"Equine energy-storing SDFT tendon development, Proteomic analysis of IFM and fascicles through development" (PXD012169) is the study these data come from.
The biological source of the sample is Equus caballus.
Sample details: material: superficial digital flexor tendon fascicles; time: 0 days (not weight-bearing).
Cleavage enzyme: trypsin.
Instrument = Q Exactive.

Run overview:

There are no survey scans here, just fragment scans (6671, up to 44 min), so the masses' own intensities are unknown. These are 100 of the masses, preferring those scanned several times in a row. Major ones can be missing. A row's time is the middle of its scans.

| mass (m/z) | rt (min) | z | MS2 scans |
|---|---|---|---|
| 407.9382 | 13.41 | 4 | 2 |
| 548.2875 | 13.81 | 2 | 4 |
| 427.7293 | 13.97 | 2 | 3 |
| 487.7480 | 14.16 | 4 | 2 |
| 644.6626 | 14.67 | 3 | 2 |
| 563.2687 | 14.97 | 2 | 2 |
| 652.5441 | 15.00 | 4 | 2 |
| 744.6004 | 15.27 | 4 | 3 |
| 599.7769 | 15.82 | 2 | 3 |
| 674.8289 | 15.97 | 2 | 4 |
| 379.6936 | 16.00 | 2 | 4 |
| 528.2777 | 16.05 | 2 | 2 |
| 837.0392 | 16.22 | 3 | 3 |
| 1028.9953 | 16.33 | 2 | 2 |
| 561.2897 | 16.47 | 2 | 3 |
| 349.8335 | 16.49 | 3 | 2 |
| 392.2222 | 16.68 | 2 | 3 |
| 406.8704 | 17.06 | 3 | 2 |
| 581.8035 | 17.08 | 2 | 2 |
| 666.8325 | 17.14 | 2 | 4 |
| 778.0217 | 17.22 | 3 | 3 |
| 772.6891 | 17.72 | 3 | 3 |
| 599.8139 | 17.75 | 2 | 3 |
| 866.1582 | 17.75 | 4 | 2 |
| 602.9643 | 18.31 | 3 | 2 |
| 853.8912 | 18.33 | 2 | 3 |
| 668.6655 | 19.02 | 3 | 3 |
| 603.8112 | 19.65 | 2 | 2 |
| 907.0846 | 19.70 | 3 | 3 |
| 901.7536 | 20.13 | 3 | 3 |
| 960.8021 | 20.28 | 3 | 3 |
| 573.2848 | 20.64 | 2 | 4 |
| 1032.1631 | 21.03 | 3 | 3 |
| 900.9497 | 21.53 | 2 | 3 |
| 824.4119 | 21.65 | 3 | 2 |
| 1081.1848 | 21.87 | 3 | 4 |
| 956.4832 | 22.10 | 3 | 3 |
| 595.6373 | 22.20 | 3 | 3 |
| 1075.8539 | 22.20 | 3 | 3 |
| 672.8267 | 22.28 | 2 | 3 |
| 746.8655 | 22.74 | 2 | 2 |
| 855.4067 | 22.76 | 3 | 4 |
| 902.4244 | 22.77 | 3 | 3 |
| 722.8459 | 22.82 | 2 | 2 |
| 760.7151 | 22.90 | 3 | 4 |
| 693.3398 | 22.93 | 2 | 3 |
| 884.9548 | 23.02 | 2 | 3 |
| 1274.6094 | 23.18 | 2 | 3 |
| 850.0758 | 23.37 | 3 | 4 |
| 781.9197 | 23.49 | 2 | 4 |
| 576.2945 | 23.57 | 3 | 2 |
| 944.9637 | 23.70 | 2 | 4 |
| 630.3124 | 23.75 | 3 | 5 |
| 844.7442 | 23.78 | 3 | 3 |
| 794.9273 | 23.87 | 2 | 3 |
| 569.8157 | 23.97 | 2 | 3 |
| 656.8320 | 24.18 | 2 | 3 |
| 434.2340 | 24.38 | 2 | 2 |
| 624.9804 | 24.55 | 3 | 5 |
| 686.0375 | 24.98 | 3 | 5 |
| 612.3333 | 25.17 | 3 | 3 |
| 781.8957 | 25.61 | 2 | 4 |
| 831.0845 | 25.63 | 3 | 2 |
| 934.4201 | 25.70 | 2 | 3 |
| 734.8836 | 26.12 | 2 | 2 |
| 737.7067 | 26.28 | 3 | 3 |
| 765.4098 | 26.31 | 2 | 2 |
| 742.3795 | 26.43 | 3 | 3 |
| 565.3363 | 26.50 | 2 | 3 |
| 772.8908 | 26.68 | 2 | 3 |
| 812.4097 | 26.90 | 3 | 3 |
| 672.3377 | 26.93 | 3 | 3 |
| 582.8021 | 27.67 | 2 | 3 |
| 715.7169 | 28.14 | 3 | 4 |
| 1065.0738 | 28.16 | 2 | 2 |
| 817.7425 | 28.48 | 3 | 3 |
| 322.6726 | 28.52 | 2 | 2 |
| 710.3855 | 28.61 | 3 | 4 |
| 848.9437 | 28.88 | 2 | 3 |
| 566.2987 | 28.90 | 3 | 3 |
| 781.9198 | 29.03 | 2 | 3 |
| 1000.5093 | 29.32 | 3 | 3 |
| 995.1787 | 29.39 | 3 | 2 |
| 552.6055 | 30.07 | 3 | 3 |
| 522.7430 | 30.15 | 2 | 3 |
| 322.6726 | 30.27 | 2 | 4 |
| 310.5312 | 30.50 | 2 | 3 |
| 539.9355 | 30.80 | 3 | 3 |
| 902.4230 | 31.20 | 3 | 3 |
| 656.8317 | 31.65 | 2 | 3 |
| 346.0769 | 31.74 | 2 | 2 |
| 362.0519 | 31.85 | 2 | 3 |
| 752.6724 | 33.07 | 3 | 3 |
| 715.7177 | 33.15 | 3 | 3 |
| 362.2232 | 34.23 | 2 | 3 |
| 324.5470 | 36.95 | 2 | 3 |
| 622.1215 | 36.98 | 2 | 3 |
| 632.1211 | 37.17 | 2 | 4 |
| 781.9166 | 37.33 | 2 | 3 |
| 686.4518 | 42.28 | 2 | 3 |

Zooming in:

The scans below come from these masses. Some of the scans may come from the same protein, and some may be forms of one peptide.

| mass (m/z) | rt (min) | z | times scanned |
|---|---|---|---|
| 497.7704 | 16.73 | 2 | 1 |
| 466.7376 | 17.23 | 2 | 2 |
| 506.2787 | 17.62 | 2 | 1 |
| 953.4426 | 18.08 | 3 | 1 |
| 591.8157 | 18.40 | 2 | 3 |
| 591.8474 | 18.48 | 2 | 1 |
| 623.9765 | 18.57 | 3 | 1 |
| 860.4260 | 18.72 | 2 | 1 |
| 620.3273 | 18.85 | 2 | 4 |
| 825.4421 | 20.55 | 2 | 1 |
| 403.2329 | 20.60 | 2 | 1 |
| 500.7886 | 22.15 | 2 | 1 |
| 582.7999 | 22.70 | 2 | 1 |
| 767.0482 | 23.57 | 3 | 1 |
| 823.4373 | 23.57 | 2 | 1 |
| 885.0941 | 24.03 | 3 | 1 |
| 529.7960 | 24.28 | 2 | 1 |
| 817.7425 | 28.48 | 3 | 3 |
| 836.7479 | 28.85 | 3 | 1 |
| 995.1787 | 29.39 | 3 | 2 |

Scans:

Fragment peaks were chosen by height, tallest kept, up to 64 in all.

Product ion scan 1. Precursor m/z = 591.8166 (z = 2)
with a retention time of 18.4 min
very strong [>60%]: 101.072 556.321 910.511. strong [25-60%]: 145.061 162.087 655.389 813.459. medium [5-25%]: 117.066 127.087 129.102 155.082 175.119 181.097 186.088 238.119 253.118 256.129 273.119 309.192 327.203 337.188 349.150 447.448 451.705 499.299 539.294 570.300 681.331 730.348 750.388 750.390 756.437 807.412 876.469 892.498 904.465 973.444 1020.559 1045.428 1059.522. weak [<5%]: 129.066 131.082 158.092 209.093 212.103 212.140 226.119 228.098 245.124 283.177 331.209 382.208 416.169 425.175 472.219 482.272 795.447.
Top candidate: SGQPGTVGPAGVR
Confidence: 99%
Competing matches: -
Explained peaks: 175.119 (y1); 331.209 (y3); 499.299 (y5); 556.321 (y6); 655.389 (y7); 756.437 (y8); 813.459 (y9); 910.511 (y10); 145.061 (b2); 273.119 (b3); 158.092 (y1-NH3); 482.272 (y5-NH3); 539.294 (y6-NH3); 795.447 (y9-H2O); 892.498 (y10-H2O); 1020.559 (y11-H2O); 117.066 (a2); 245.124 (a3); 127.087 (internal PG-CO); 129.066 (internal AG); 155.082 (internal PG); 186.088 (internal GQ); 226.119 (internal QP); 238.119 (internal PGT-H2O); 256.129 (internal PGT); 101.072 (imm. Q)

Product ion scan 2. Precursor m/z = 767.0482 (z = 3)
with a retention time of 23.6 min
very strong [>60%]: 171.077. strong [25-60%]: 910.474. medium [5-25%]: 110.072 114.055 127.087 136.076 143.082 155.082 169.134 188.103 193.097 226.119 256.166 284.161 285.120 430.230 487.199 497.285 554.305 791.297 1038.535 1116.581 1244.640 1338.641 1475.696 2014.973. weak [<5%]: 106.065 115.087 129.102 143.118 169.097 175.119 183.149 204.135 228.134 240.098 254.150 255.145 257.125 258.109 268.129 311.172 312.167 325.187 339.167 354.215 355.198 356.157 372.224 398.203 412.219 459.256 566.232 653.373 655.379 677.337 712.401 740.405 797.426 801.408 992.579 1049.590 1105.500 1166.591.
Top candidate: no confident match

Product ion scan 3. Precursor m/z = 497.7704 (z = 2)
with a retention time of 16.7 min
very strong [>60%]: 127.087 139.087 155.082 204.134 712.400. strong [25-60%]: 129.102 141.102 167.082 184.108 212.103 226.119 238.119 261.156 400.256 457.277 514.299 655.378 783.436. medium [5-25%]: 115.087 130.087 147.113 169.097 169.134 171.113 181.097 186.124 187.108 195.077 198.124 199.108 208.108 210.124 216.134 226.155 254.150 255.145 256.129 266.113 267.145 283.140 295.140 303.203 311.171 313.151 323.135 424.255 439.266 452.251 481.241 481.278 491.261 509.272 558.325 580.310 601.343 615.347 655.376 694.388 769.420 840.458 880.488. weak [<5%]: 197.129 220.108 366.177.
Top candidate: (+57.02)-GPAGPTGPVGK
Confidence: 60%
Competing matches: something unlisted 40%
Explained peaks: 147.113 (y1); 204.134 (y2); 303.203 (y3); 400.256 (y4); 457.277 (y5); 558.325 (y6); 655.378 (y7); 712.400 (y8); 783.436 (y9); 880.488 (y10); 212.103 (b2); 283.140 (b3); 129.102 (y1-H2O); 130.087 (y1-NH3); 186.124 (y2-H2O); 187.108 (y2-NH3); 694.388 (y8-H2O); 184.108 (a2); 255.145 (a3); 226.119 (internal PAG); 238.119 (internal GPT-H2O); 254.150 (internal GPV); 256.129 (internal GPT); 311.171 (internal GPVG); 313.151 (internal GPTG); 452.251 (internal PTGPV); 481.241 (internal PAGPTG); 509.272 (internal PTGPVG)

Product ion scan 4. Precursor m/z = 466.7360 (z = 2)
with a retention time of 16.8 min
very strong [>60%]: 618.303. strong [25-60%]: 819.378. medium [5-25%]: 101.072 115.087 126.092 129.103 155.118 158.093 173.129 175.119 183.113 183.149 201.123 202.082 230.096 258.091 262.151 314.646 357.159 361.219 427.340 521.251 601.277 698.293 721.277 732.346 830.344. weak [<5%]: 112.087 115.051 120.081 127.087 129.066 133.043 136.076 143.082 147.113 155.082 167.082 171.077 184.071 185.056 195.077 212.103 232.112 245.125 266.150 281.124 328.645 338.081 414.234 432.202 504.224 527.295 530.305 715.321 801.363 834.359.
Top candidate: ISNPC(+57.02)VSR
Confidence: 99%
Competing matches: -
Explained peaks: 175.119 (y1); 262.151 (y2); 361.219 (y3); 521.251 (y4); 618.303 (y5); 732.346 (y6); 819.378 (y7); 201.123 (b2); 158.093 (y1-NH3); 245.125 (y2-NH3); 504.224 (y4-NH3); 601.277 (y5-NH3); 715.321 (y6-NH3); 801.363 (y7-H2O); 183.113 (b2-H2O); 173.129 (a2); 184.071 (internal SN-H2O); 202.082 (internal SN); 212.103 (internal NP); 230.096 (internal PC(+57.02)-CO); 258.091 (internal PC(+57.02)); 357.159 (internal PC(+57.02)V); 112.087 (imm. R-NH3); 133.043 (imm. C(cam))

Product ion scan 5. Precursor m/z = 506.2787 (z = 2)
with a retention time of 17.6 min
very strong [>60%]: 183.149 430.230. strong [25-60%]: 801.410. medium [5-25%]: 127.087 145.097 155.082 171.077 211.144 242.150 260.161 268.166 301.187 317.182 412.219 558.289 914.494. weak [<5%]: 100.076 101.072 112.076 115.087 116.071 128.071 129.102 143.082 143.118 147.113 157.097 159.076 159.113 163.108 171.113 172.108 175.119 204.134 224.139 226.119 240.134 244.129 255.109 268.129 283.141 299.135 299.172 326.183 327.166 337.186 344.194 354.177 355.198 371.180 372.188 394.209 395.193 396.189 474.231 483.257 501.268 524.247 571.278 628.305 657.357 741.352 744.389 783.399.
Top candidate: LPGSVGEPGAK
Confidence: 95%
Competing matches: -
Explained peaks: 147.113 (y1); 501.268 (y5); 558.289 (y6); 657.357 (y7); 744.389 (y8); 801.410 (y9); 211.144 (b2); 268.166 (b3); 355.198 (b4); 129.102 (y1-H2O); 483.257 (y5-H2O); 783.399 (y9-H2O); 337.186 (b4-H2O); 183.149 (a2); 226.119 (internal PGA); 244.129 (internal GSV)

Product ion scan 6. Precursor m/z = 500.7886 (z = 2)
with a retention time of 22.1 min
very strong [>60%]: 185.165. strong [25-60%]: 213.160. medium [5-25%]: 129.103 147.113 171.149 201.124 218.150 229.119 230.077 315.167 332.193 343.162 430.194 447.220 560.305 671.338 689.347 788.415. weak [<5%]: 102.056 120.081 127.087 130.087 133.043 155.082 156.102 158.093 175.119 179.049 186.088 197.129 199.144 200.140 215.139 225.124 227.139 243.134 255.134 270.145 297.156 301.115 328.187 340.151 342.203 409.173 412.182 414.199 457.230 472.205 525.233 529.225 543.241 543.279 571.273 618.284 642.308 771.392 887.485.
Top candidate: LVVEIDNAK
Confidence: 99%
Competing matches: -
Explained peaks: 147.113 (y1); 218.150 (y2); 332.193 (y3); 447.220 (y4); 560.305 (y5); 689.347 (y6); 788.415 (y7); 887.485 (y8); 213.160 (b2); 129.103 (y1-H2O); 130.087 (y1-NH3); 200.140 (y2-H2O); 201.124 (y2-NH3); 315.167 (y3-NH3); 430.194 (y4-NH3); 543.279 (y5-NH3); 671.338 (y6-H2O); 771.392 (y7-NH3); 185.165 (a2); 158.093 (internal NA-CO); 171.149 (internal VV-CO); 186.088 (internal NA); 199.144 (internal VV); 215.139 (internal EI-CO); 225.124 (internal EI-H2O); 229.119 (internal VE); 230.077 (internal DN); 243.134 (internal EI); 301.115 (internal DNA); 328.187 (internal VVE); 342.203 (internal VEI); 343.162 (internal IDN); 414.199 (internal IDNA); 457.230 (internal VEID); 472.205 (internal EIDN); 102.056 (imm. E)

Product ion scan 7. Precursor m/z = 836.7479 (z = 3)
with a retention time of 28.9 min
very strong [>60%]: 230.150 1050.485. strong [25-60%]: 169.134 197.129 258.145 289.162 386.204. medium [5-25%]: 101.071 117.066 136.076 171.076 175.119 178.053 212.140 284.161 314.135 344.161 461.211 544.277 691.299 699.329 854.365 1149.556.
Top candidate: (+57.02)-SLQPDTPYTVTVVPVYTEGDGGR
Confidence: 35%
Competing matches: something unlisted 65%
Explained peaks: 175.119 (y1); 289.162 (y3); 461.211 (y5); 691.299 (y7); 854.365 (y8); 1050.485 (y10); 1149.556 (y11); 258.145 (b2); 386.204 (b3); 699.329 (b6); 117.066 (a1); 230.150 (a2); 169.134 (internal VP-CO); 197.129 (internal VP); 314.135 (internal PDT); 101.071 (imm. Q); 136.076 (imm. Y)

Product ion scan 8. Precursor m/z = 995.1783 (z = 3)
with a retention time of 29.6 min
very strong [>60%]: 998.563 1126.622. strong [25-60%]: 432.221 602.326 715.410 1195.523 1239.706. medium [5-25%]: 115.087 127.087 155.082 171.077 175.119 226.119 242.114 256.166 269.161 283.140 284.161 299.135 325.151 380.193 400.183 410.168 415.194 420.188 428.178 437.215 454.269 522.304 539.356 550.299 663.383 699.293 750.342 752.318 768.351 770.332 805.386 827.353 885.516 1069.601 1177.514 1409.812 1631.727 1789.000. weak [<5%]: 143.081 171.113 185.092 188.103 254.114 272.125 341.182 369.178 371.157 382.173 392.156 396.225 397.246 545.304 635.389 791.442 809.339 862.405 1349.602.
Top candidate: GPSGEP(+15.99)GTAGPP(+15.99)GTPGPQGLLGAP(+15.99)GILGLP(+15.99)GSR
Confidence: 65%
Competing matches: something unlisted 35%
Explained peaks: 175.119 (y1); 432.221 (y4); 545.304 (y5); 602.326 (y6); 715.410 (y7); 885.516 (y9); 998.563 (y10); 1069.601 (y11); 1126.622 (y12); 1239.706 (y13); 1409.812 (y15); 1789.000 (y19); 155.082 (b2); 242.114 (b3); 299.135 (b4); 428.178 (b5); 699.293 (b8); 770.332 (b9); 827.353 (b10); 1195.523 (b14); 1349.602 (b16); 1631.727 (b19); 415.194 (y4-NH3); 410.168 (b5-H2O); 752.318 (b9-H2O); 809.339 (b10-H2O); 1177.514 (b14-H2O); 127.087 (a2); 400.183 (a5); 143.081 (internal P(+15.99)G-CO); 171.077 (internal P(+15.99)G); 171.113 (internal GL); 185.092 (internal PS); 226.119 (internal PQ); 254.114 (internal P(+15.99)GT-H2O); 272.125 (internal P(+15.99)GT); 283.140 (internal GPQ); 284.161 (internal P(+15.99)GI); 325.151 (internal GPP(+15.99)G); 341.182 (internal GLP(+15.99)G); 369.178 (internal PP(+15.99)GT); 371.157 (internal PSGE); 380.193 (internal PGPQ); 396.225 (internal PQGL); 397.246 (internal P(+15.99)GIL); 437.215 (internal PGPQG); 454.269 (internal P(+15.99)GILG); 550.299 (internal PGPQGL)

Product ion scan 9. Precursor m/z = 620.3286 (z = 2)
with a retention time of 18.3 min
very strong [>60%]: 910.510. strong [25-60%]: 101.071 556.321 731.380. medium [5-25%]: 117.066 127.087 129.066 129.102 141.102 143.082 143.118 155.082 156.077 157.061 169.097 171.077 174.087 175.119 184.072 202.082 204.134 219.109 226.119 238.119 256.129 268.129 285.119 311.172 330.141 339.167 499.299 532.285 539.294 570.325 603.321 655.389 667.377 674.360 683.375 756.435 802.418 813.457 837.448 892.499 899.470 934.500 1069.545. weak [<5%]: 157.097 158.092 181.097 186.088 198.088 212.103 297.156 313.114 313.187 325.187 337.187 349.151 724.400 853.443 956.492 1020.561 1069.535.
Against scan 1, the neutral mass is about 57.02 Da heavier. Shared peaks include that scan's y1, y5, y6, y7, y8, y9 and y10. Shifted by that mass: scan 1's b2 to 202.082, b3 to 330.141.
Top candidate: (+57.02)-SGQPGTVGPAGVR
Confidence: 70%
Competing matches: something unlisted 30%
Explained peaks: 175.119 (y1); 499.299 (y5); 556.321 (y6); 655.389 (y7); 756.435 (y8); 813.457 (y9); 910.510 (y10); 202.082 (b2); 330.141 (b3); 158.092 (y1-NH3); 539.294 (y6-NH3); 892.499 (y10-H2O); 1020.561 (y11-H2O); 184.072 (b2-H2O); 313.114 (b3-NH3); 117.066 (a1); 174.087 (a2); 127.087 (internal PG-CO); 129.066 (internal AG); 129.102 (internal VG-CO); 141.102 (internal PA-CO); 155.082 (internal PG); 157.097 (internal VG); 169.097 (internal PA); 186.088 (internal GQ); 226.119 (internal QP); 238.119 (internal PGT-H2O); 256.129 (internal PGT); 325.187 (internal VGPA); 101.071 (imm. Q)

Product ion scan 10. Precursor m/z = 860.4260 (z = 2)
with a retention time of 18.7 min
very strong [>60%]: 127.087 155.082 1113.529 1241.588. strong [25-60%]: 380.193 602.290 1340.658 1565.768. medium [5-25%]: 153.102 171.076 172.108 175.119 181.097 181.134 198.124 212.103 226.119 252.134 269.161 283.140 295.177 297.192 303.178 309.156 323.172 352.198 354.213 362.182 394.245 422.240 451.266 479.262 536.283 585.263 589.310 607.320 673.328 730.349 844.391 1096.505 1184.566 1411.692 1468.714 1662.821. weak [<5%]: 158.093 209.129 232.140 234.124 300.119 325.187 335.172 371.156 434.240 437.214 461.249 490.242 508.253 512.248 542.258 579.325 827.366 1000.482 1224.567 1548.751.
Top candidate: GPPGAVGAP(+15.99)GVNGAP(+15.99)GEAGR
Confidence: 75%
Competing matches: something unlisted 25%
Explained peaks: 175.119 (y1); 232.140 (y2); 303.178 (y3); 602.290 (y6); 673.328 (y7); 730.349 (y8); 844.391 (y9); 1000.482 (y11); 1113.529 (y12); 1184.566 (y13); 1241.588 (y14); 1340.658 (y15); 1411.692 (y16); 1468.714 (y17); 1565.768 (y18); 1662.821 (y19); 155.082 (b2); 252.134 (b3); 309.156 (b4); 380.193 (b5); 479.262 (b6); 536.283 (b7); 607.320 (b8); 158.093 (y1-NH3); 585.263 (y6-NH3); 827.366 (y9-NH3); 1096.505 (y12-NH3); 1224.567 (y14-NH3); 1548.751 (y18-NH3); 234.124 (b3-H2O); 362.182 (b5-H2O); 461.249 (b6-H2O); 589.310 (b8-H2O); 127.087 (a2); 352.198 (a5); 451.266 (a6); 579.325 (a8); 171.076 (internal P(+15.99)G); 226.119 (internal PGA); 300.119 (internal P(+15.99)GE); 323.172 (internal PPGA); 325.187 (internal PGAV); 371.156 (internal AP(+15.99)GE); 422.240 (internal PPGAV); 512.248 (internal P(+15.99)GVNGA)

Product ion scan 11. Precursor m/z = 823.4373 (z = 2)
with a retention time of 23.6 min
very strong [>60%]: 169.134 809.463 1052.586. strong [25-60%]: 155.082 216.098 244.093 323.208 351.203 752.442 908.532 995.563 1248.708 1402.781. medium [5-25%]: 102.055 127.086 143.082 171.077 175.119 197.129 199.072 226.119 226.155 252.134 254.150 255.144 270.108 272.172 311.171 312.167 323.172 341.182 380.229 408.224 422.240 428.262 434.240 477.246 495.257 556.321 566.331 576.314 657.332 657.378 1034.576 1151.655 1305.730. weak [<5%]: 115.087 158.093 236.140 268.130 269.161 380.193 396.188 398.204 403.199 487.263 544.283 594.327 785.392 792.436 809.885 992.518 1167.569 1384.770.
Top candidate: (+57.02)-GEPGPVGSVGPVGAVGPR
Confidence: 75%
Competing matches: something unlisted 25%
Explained peaks: 175.119 (y1); 272.172 (y2); 428.262 (y4); 556.321 (y6); 752.442 (y8); 809.463 (y9); 908.532 (y10); 995.563 (y11); 1052.586 (y12); 1151.655 (y13); 1248.708 (y14); 1305.730 (y15); 1402.781 (y16); 244.093 (b2); 158.093 (y1-NH3); 255.144 (y2-NH3); 312.167 (y3-NH3); 792.436 (y9-NH3); 1034.576 (y12-H2O); 1384.770 (y16-H2O); 216.098 (a2); 127.086 (internal PG-CO); 155.082 (internal PG); 169.134 (internal PV-CO); 197.129 (internal PV); 252.134 (internal PGP); 254.150 (internal GPV); 311.171 (internal GPVG); 341.182 (internal PVGS); 351.203 (internal PGPV); 408.224 (internal PGPVG); 495.257 (internal PGPVGS); 102.055 (imm. E)

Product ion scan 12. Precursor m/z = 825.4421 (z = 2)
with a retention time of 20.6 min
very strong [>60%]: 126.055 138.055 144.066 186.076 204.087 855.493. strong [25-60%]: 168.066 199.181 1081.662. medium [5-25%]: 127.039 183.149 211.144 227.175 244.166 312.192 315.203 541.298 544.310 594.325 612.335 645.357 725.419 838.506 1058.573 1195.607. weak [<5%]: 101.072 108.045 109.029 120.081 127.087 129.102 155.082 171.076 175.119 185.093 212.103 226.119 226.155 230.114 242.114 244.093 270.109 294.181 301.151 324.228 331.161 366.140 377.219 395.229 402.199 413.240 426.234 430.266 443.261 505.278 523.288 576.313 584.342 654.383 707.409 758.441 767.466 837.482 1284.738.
Top candidate: LIPLTTQAPK plus O-linked sugar of composition HexNAc2Hex1 (+568.212 Da), site not determined
Confidence: 90%
Competing matches: -
Explained peaks: 244.166 (y2); 315.203 (y3); 443.261 (y4); 544.310 (y5); 645.357 (y6); 758.441 (y7); 855.493 (y8); 227.175 (b2); 324.228 (b3); 767.466 (b7); 838.506 (b8); 129.102 (y1-H2O); 226.155 (y2-H2O); 426.234 (y4-NH3); 837.482 (y8-H2O); 199.181 (a2); 138.055 (ox HexNAc fragment); 144.066 (ox HexNAc fragment); 168.066 (ox HexNAc-2H2O); 186.076 (ox HexNAc-H2O); 204.087 (ox HexNAc); 366.140 (ox HexHexNAc); 1081.662 (Y0); 1284.738 (Y1); 183.149 (internal IP-CO); 211.144 (internal IP); 212.103 (internal TQ-H2O); 230.114 (internal TQ); 294.181 (internal PLT-H2O); 301.151 (internal TQA); 312.192 (internal PLT); 331.161 (internal TTQ); 402.199 (internal TTQA); 413.240 (internal PLTT); 541.298 (internal PLTTQ); 612.335 (internal PLTTQA); 101.072 (imm. Q)

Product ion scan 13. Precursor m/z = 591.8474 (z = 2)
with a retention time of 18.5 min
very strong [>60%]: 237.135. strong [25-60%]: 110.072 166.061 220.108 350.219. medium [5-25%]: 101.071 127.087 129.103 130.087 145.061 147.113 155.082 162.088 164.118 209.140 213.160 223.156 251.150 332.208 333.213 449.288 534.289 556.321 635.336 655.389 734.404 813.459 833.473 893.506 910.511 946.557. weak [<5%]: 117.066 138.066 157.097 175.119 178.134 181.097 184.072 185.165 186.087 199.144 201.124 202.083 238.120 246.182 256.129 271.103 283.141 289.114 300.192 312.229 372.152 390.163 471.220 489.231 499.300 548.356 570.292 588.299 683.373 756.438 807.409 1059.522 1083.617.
Top candidate: VHIVVTSNSVK
Confidence: 99%
Competing matches: -
Explained peaks: 147.113 (y1); 246.182 (y2); 333.213 (y3); 534.289 (y5); 635.336 (y6); 734.404 (y7); 833.473 (y8); 946.557 (y9); 1083.617 (y10); 237.135 (b2); 350.219 (b3); 449.288 (b4); 548.356 (b5); 129.103 (y1-H2O); 130.087 (y1-NH3); 332.208 (b3-H2O); 209.140 (a2); 184.072 (internal SN-H2O); 185.165 (internal IV-CO); 199.144 (internal VV); 201.124 (internal VT); 202.083 (internal SN); 213.160 (internal IV); 223.156 (internal HI-CO); 251.150 (internal HI); 271.103 (internal SNS-H2O); 289.114 (internal SNS); 300.192 (internal VVT); 312.229 (internal IVV); 390.163 (internal TSNS); 110.072 (imm. H)

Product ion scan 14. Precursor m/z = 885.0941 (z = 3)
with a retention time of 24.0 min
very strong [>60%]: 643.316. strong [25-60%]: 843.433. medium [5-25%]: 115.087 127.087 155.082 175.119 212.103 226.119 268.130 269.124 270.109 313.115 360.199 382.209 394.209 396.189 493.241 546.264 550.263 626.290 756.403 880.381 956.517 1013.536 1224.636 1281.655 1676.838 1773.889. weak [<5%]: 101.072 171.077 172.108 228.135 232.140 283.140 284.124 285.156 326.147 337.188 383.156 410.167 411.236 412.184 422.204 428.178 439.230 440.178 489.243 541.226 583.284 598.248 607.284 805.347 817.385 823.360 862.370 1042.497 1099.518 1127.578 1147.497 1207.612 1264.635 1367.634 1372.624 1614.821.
Top candidate: GDTGPP(+15.99)GPQGPP(+15.99)GPQGPNGLSIPGEQGR
Confidence: 75%
Competing matches: something unlisted 25%
Explained peaks: 175.119 (y1); 232.140 (y2); 360.199 (y3); 489.243 (y4); 546.264 (y5); 643.316 (y6); 756.403 (y7); 843.433 (y8); 956.517 (y9); 1013.536 (y10); 1127.578 (y11); 1224.636 (y12); 1281.655 (y13); 1676.838 (y17); 1773.889 (y18); 428.178 (b5); 541.226 (b6); 598.248 (b7); 823.360 (b9); 880.381 (b10); 1147.497 (b13); 1372.624 (b15); 626.290 (y6-NH3); 1207.612 (y12-NH3); 1264.635 (y13-NH3); 313.115 (b4-H2O); 410.167 (b5-H2O); 805.347 (b9-H2O); 862.370 (b10-H2O); 127.087 (internal GP-CO); 155.082 (internal GP); 171.077 (internal P(+15.99)G); 212.103 (internal PN); 226.119 (internal PQ); 268.130 (internal GPP(+15.99)); 269.124 (internal GPN); 283.140 (internal GPQ); 284.124 (internal PGE); 285.156 (internal NGL); 326.147 (internal GPNG); 382.209 (internal PNGL); 396.189 (internal P(+15.99)GPQ); 412.184 (internal PGEQ); 493.241 (internal PP(+15.99)GPQ); 550.263 (internal PP(+15.99)GPQG); 101.072 (imm. Q)

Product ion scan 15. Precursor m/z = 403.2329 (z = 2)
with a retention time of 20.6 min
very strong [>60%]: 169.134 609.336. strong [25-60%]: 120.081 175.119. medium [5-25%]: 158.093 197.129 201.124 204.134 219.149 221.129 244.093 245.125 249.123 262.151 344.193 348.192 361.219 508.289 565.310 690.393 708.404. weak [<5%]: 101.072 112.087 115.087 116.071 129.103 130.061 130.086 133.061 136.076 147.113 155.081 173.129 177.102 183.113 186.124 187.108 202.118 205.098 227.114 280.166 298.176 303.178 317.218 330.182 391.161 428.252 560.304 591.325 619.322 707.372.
Top candidate: PVTFVSR
Confidence: 98%
Competing matches: -
Explained peaks: 175.119 (y1); 262.151 (y2); 361.219 (y3); 508.289 (y4); 609.336 (y5); 708.404 (y6); 197.129 (b2); 298.176 (b3); 158.093 (y1-NH3); 245.125 (y2-NH3); 344.193 (y3-NH3); 591.325 (y5-H2O); 690.393 (y6-H2O); 280.166 (b3-H2O); 169.134 (a2); 173.129 (internal VT-CO); 183.113 (internal VT-H2O); 187.108 (internal VS); 201.124 (internal VT); 221.129 (internal TF-CO); 249.123 (internal TF); 330.182 (internal VTF-H2O); 348.192 (internal VTF); 112.087 (imm. R-NH3); 120.081 (imm. F)

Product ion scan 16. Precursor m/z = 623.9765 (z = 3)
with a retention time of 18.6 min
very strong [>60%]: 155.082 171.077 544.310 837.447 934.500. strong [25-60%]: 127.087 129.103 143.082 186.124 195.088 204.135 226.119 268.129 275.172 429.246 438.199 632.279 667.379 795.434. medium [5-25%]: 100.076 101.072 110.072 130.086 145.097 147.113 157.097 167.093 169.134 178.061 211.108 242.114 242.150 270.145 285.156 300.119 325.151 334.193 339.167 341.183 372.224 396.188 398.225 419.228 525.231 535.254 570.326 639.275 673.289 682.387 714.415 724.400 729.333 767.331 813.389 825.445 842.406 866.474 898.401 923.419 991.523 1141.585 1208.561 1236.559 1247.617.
Top candidate: GHP(+15.99)GPP(+15.99)GPP(+15.99)GEQGLP(+15.99)GVAGK
Confidence: 35%
Competing matches: something unlisted 65%
Explained peaks: 147.113 (y1); 204.135 (y2); 275.172 (y3); 544.310 (y6); 714.415 (y8); 1141.585 (y12); 195.088 (b2); 632.279 (b7); 729.333 (b8); 129.103 (y1-H2O); 130.086 (y1-NH3); 186.124 (y2-H2O); 825.445 (y9-NH3); 167.093 (a2); 268.129 (internal P(+15.99)GP); 270.145 (internal P(+15.99)GV); 285.156 (internal GVAG); 300.119 (internal P(+15.99)GE); 325.151 (internal GPP(+15.99)G); 341.183 (internal GLP(+15.99)G); 438.199 (internal P(+15.99)GPP(+15.99)G); 525.231 (internal PP(+15.99)GEQ); 535.254 (internal P(+15.99)GPP(+15.99)GP); 101.072 (imm. Q); 110.072 (imm. H)

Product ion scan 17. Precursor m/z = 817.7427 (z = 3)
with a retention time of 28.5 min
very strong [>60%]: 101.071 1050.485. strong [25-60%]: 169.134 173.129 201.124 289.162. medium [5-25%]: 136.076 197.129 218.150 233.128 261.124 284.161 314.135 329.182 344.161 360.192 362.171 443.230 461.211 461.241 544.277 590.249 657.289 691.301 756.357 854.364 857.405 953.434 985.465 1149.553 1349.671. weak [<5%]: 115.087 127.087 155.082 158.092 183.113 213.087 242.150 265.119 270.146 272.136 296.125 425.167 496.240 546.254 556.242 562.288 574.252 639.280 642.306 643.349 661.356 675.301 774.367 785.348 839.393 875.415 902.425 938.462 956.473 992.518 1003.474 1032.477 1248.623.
Top candidate: SLQPDTPYTVTVVPVYTEGDGGR
Confidence: 99%
Competing matches: -
Explained peaks: 289.162 (y3); 461.211 (y5); 590.249 (y6); 691.301 (y7); 854.364 (y8); 953.434 (y9); 1050.485 (y10); 1149.553 (y11); 1248.623 (y12); 1349.671 (y13); 201.124 (b2); 329.182 (b3); 642.306 (b6); 902.425 (b8); 1003.474 (b9); 158.092 (y1-NH3); 272.136 (y3-NH3); 1032.477 (y10-H2O); 183.113 (b2-H2O); 985.465 (b9-H2O); 173.129 (a2); 169.134 (internal VP-CO); 197.129 (internal VP); 213.087 (internal PD); 233.128 (internal PY-CO); 242.150 (internal LQ); 261.124 (internal PY); 265.119 (internal YT); 296.125 (internal PDT-H2O); 314.135 (internal PDT); 344.161 (internal TPY-H2O); 360.192 (internal PVY); 362.171 (internal TPY); 461.241 (internal PYTV); 562.288 (internal PYTVT); 574.252 (internal PDTPY); 661.356 (internal PYTVTV); 675.301 (internal PDTPYT); 101.071 (imm. Q); 136.076 (imm. Y)

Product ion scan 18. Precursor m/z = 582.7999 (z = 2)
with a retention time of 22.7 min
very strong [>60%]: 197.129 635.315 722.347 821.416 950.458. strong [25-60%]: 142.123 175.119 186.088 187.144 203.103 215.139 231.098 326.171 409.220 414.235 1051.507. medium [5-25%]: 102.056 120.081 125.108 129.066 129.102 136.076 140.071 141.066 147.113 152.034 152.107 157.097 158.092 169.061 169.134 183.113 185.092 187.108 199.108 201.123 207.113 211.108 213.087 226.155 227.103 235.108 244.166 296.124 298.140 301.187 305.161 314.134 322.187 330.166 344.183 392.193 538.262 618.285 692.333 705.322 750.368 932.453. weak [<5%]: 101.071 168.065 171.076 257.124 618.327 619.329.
Top candidate: ITEVSPESFR
Confidence: 99%
Competing matches: -
Explained peaks: 175.119 (y1); 322.187 (y2); 409.220 (y3); 538.262 (y4); 635.315 (y5); 722.347 (y6); 821.416 (y7); 950.458 (y8); 1051.507 (y9); 215.139 (b2); 344.183 (b3); 158.092 (y1-NH3); 305.161 (y2-NH3); 392.193 (y3-NH3); 618.285 (y5-NH3); 705.322 (y6-NH3); 932.453 (y8-H2O); 197.129 (b2-H2O); 326.171 (b3-H2O); 187.144 (a2); 157.097 (internal SP-CO); 185.092 (internal SP); 187.108 (internal VS); 199.108 (internal PE-CO); 203.103 (internal TE-CO); 207.113 (internal SF-CO); 213.087 (internal TE-H2O); 227.103 (internal PE); 231.098 (internal TE); 235.108 (internal SF); 296.124 (internal SPE-H2O); 314.134 (internal SPE); 330.166 (internal TEV); 102.056 (imm. E); 120.081 (imm. F)

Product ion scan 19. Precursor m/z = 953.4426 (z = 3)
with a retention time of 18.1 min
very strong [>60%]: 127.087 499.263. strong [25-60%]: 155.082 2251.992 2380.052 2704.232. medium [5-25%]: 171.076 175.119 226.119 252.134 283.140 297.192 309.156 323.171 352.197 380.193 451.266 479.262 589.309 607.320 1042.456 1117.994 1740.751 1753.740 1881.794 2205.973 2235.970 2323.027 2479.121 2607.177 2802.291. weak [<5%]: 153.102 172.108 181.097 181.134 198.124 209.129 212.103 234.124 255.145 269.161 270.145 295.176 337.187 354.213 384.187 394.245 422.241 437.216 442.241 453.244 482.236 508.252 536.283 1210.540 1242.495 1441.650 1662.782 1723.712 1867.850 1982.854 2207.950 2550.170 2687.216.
Top candidate: GPPGAVGAP(+15.99)GVNGAP(+15.99)GEAGRDGNP(+15.99)GSDGPP(+15.99)GR
Confidence: 35%
Competing matches: something unlisted 65%
Explained peaks: 175.119 (y1); 442.241 (y4); 499.263 (y5); 1042.456 (y11); 1441.650 (y15); 1740.751 (y18); 1982.854 (y21); 2251.992 (y24); 2323.027 (y25); 2380.052 (y26); 2479.121 (y27); 2550.170 (y28); 2607.177 (y29); 2704.232 (y30); 155.082 (b2); 252.134 (b3); 309.156 (b4); 380.193 (b5); 479.262 (b6); 536.283 (b7); 607.320 (b8); 482.236 (y5-NH3); 1117.994 (y24-NH3++); 2687.216 (y30-NH3); 234.124 (b3-H2O); 589.309 (b8-H2O); 127.087 (a2); 352.197 (a5); 451.266 (a6); 171.076 (internal P(+15.99)G); 226.119 (internal PGA); 270.145 (internal P(+15.99)GV); 323.171 (internal PPGA); 384.187 (internal P(+15.99)GVN); 422.241 (internal PPGAV); 453.244 (internal PGAVGA)

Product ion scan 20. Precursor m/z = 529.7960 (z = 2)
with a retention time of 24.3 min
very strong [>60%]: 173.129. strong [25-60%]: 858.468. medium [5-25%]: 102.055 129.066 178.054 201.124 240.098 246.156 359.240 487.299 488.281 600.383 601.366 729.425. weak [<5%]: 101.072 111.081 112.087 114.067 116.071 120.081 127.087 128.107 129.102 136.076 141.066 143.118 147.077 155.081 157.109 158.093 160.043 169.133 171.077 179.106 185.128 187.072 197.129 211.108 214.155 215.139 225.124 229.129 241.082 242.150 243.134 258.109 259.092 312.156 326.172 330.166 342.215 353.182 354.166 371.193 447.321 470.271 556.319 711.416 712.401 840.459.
Top candidate: SLEQ(+0.98)LQLAR
Confidence: 50%
Competing matches: SLEQLQ(+0.98)LAR 45%
Same sequence; the site is what is uncertain.
Explained peaks (first sequence): 246.156 (y2); 359.240 (y3); 487.299 (y4); 600.383 (y5); 729.425 (y6); 858.468 (y7); 201.124 (b2); 330.166 (b3); 157.109 (y1-H2O); 158.093 (y1-NH3); 229.129 (y2-NH3); 342.215 (y3-NH3); 470.271 (y4-NH3); 712.401 (y6-NH3); 840.459 (y7-H2O); 312.156 (b3-H2O); 173.129 (a2); 185.128 (internal LA); 214.155 (internal LQ-CO); 215.139 (internal LE-CO); 225.124 (internal LE-H2O); 241.082 (internal EQ(+0.98)-H2O); 242.150 (internal LQ); 243.134 (internal LE); 259.092 (internal EQ(+0.98)); 371.193 (internal Q(+0.98)LQ); 101.072 (imm. Q); 102.055 (imm. E); 112.087 (imm. R-NH3)

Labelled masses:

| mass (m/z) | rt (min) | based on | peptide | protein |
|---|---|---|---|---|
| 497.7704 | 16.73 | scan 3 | (+57.02)-GPAGPTGPVGK (uncertain) | COL1A2, if the peptide is right |
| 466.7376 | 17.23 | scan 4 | ISNPC(+57.02)VSR | - |
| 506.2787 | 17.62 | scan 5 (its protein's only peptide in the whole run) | LPGSVGEPGAK | COL17A1 (rests on one peptide) |
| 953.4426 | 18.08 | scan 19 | GPPGAVGAP(+15.99)GVNGAP(+15.99)GEAGRDGNP(+15.99)GSDGPP(+15.99)GR (only a guess) | COL1A2, if the peptide is right |
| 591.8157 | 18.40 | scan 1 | SGQPGTVGPAGVR | COL1A2 |
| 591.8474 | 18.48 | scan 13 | VHIVVTSNSVK | COL12A1 |
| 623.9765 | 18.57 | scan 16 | GHP(+15.99)GPP(+15.99)GPP(+15.99)GEQGLP(+15.99)GVAGK (only a guess) | COL5A1, if the peptide is right |
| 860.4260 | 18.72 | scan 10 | GPPGAVGAP(+15.99)GVNGAP(+15.99)GEAGR (uncertain) | COL1A2, if the peptide is right |
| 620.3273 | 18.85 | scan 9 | (+57.02)-SGQPGTVGPAGVR (uncertain) | COL1A2, if the peptide is right |
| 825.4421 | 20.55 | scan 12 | LIPLTTQAPK and O-linked sugar of composition HexNAc2Hex1 (+568.212 Da), position not fixed by the fragments | COL12A1 |
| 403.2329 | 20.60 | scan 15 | PVTFVSR | - |
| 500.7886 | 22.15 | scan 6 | LVVEIDNAK | - |
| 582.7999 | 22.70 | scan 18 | ITEVSPESFR | COL12A1 |
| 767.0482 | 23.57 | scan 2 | unassigned | - |
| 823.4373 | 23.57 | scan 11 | (+57.02)-GEPGPVGSVGPVGAVGPR (uncertain) | COL1A2, if the peptide is right |
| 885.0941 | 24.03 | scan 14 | GDTGPP(+15.99)GPQGPP(+15.99)GPQGPNGLSIPGEQGR (uncertain) | COL12A1, if the peptide is right |
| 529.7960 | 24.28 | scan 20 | SLEQ(+0.98)LQLAR (site uncertain) | KERA |
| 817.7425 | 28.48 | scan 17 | SLQPDTPYTVTVVPVYTEGDGGR | COL12A1 |
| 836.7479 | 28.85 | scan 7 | (+57.02)-SLQPDTPYTVTVVPVYTEGDGGR (only a guess) | COL12A1, if the peptide is right |
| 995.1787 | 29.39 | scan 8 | GPSGEP(+15.99)GTAGPP(+15.99)GTPGPQGLLGAP(+15.99)GILGLP(+15.99)GSR (uncertain) | COL1A2, if the peptide is right |

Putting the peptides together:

- Scans 12, 13, 17 and 18: 4 peptides of Collagen alpha-1(XII) chain (COL12A1, A0A3Q2HPX3). These scans cover residues 1663-1672, 1746-1755, 1904-1926 and 2653-2663 of its 3120 residues. Scans 7 and 14 may belong here too.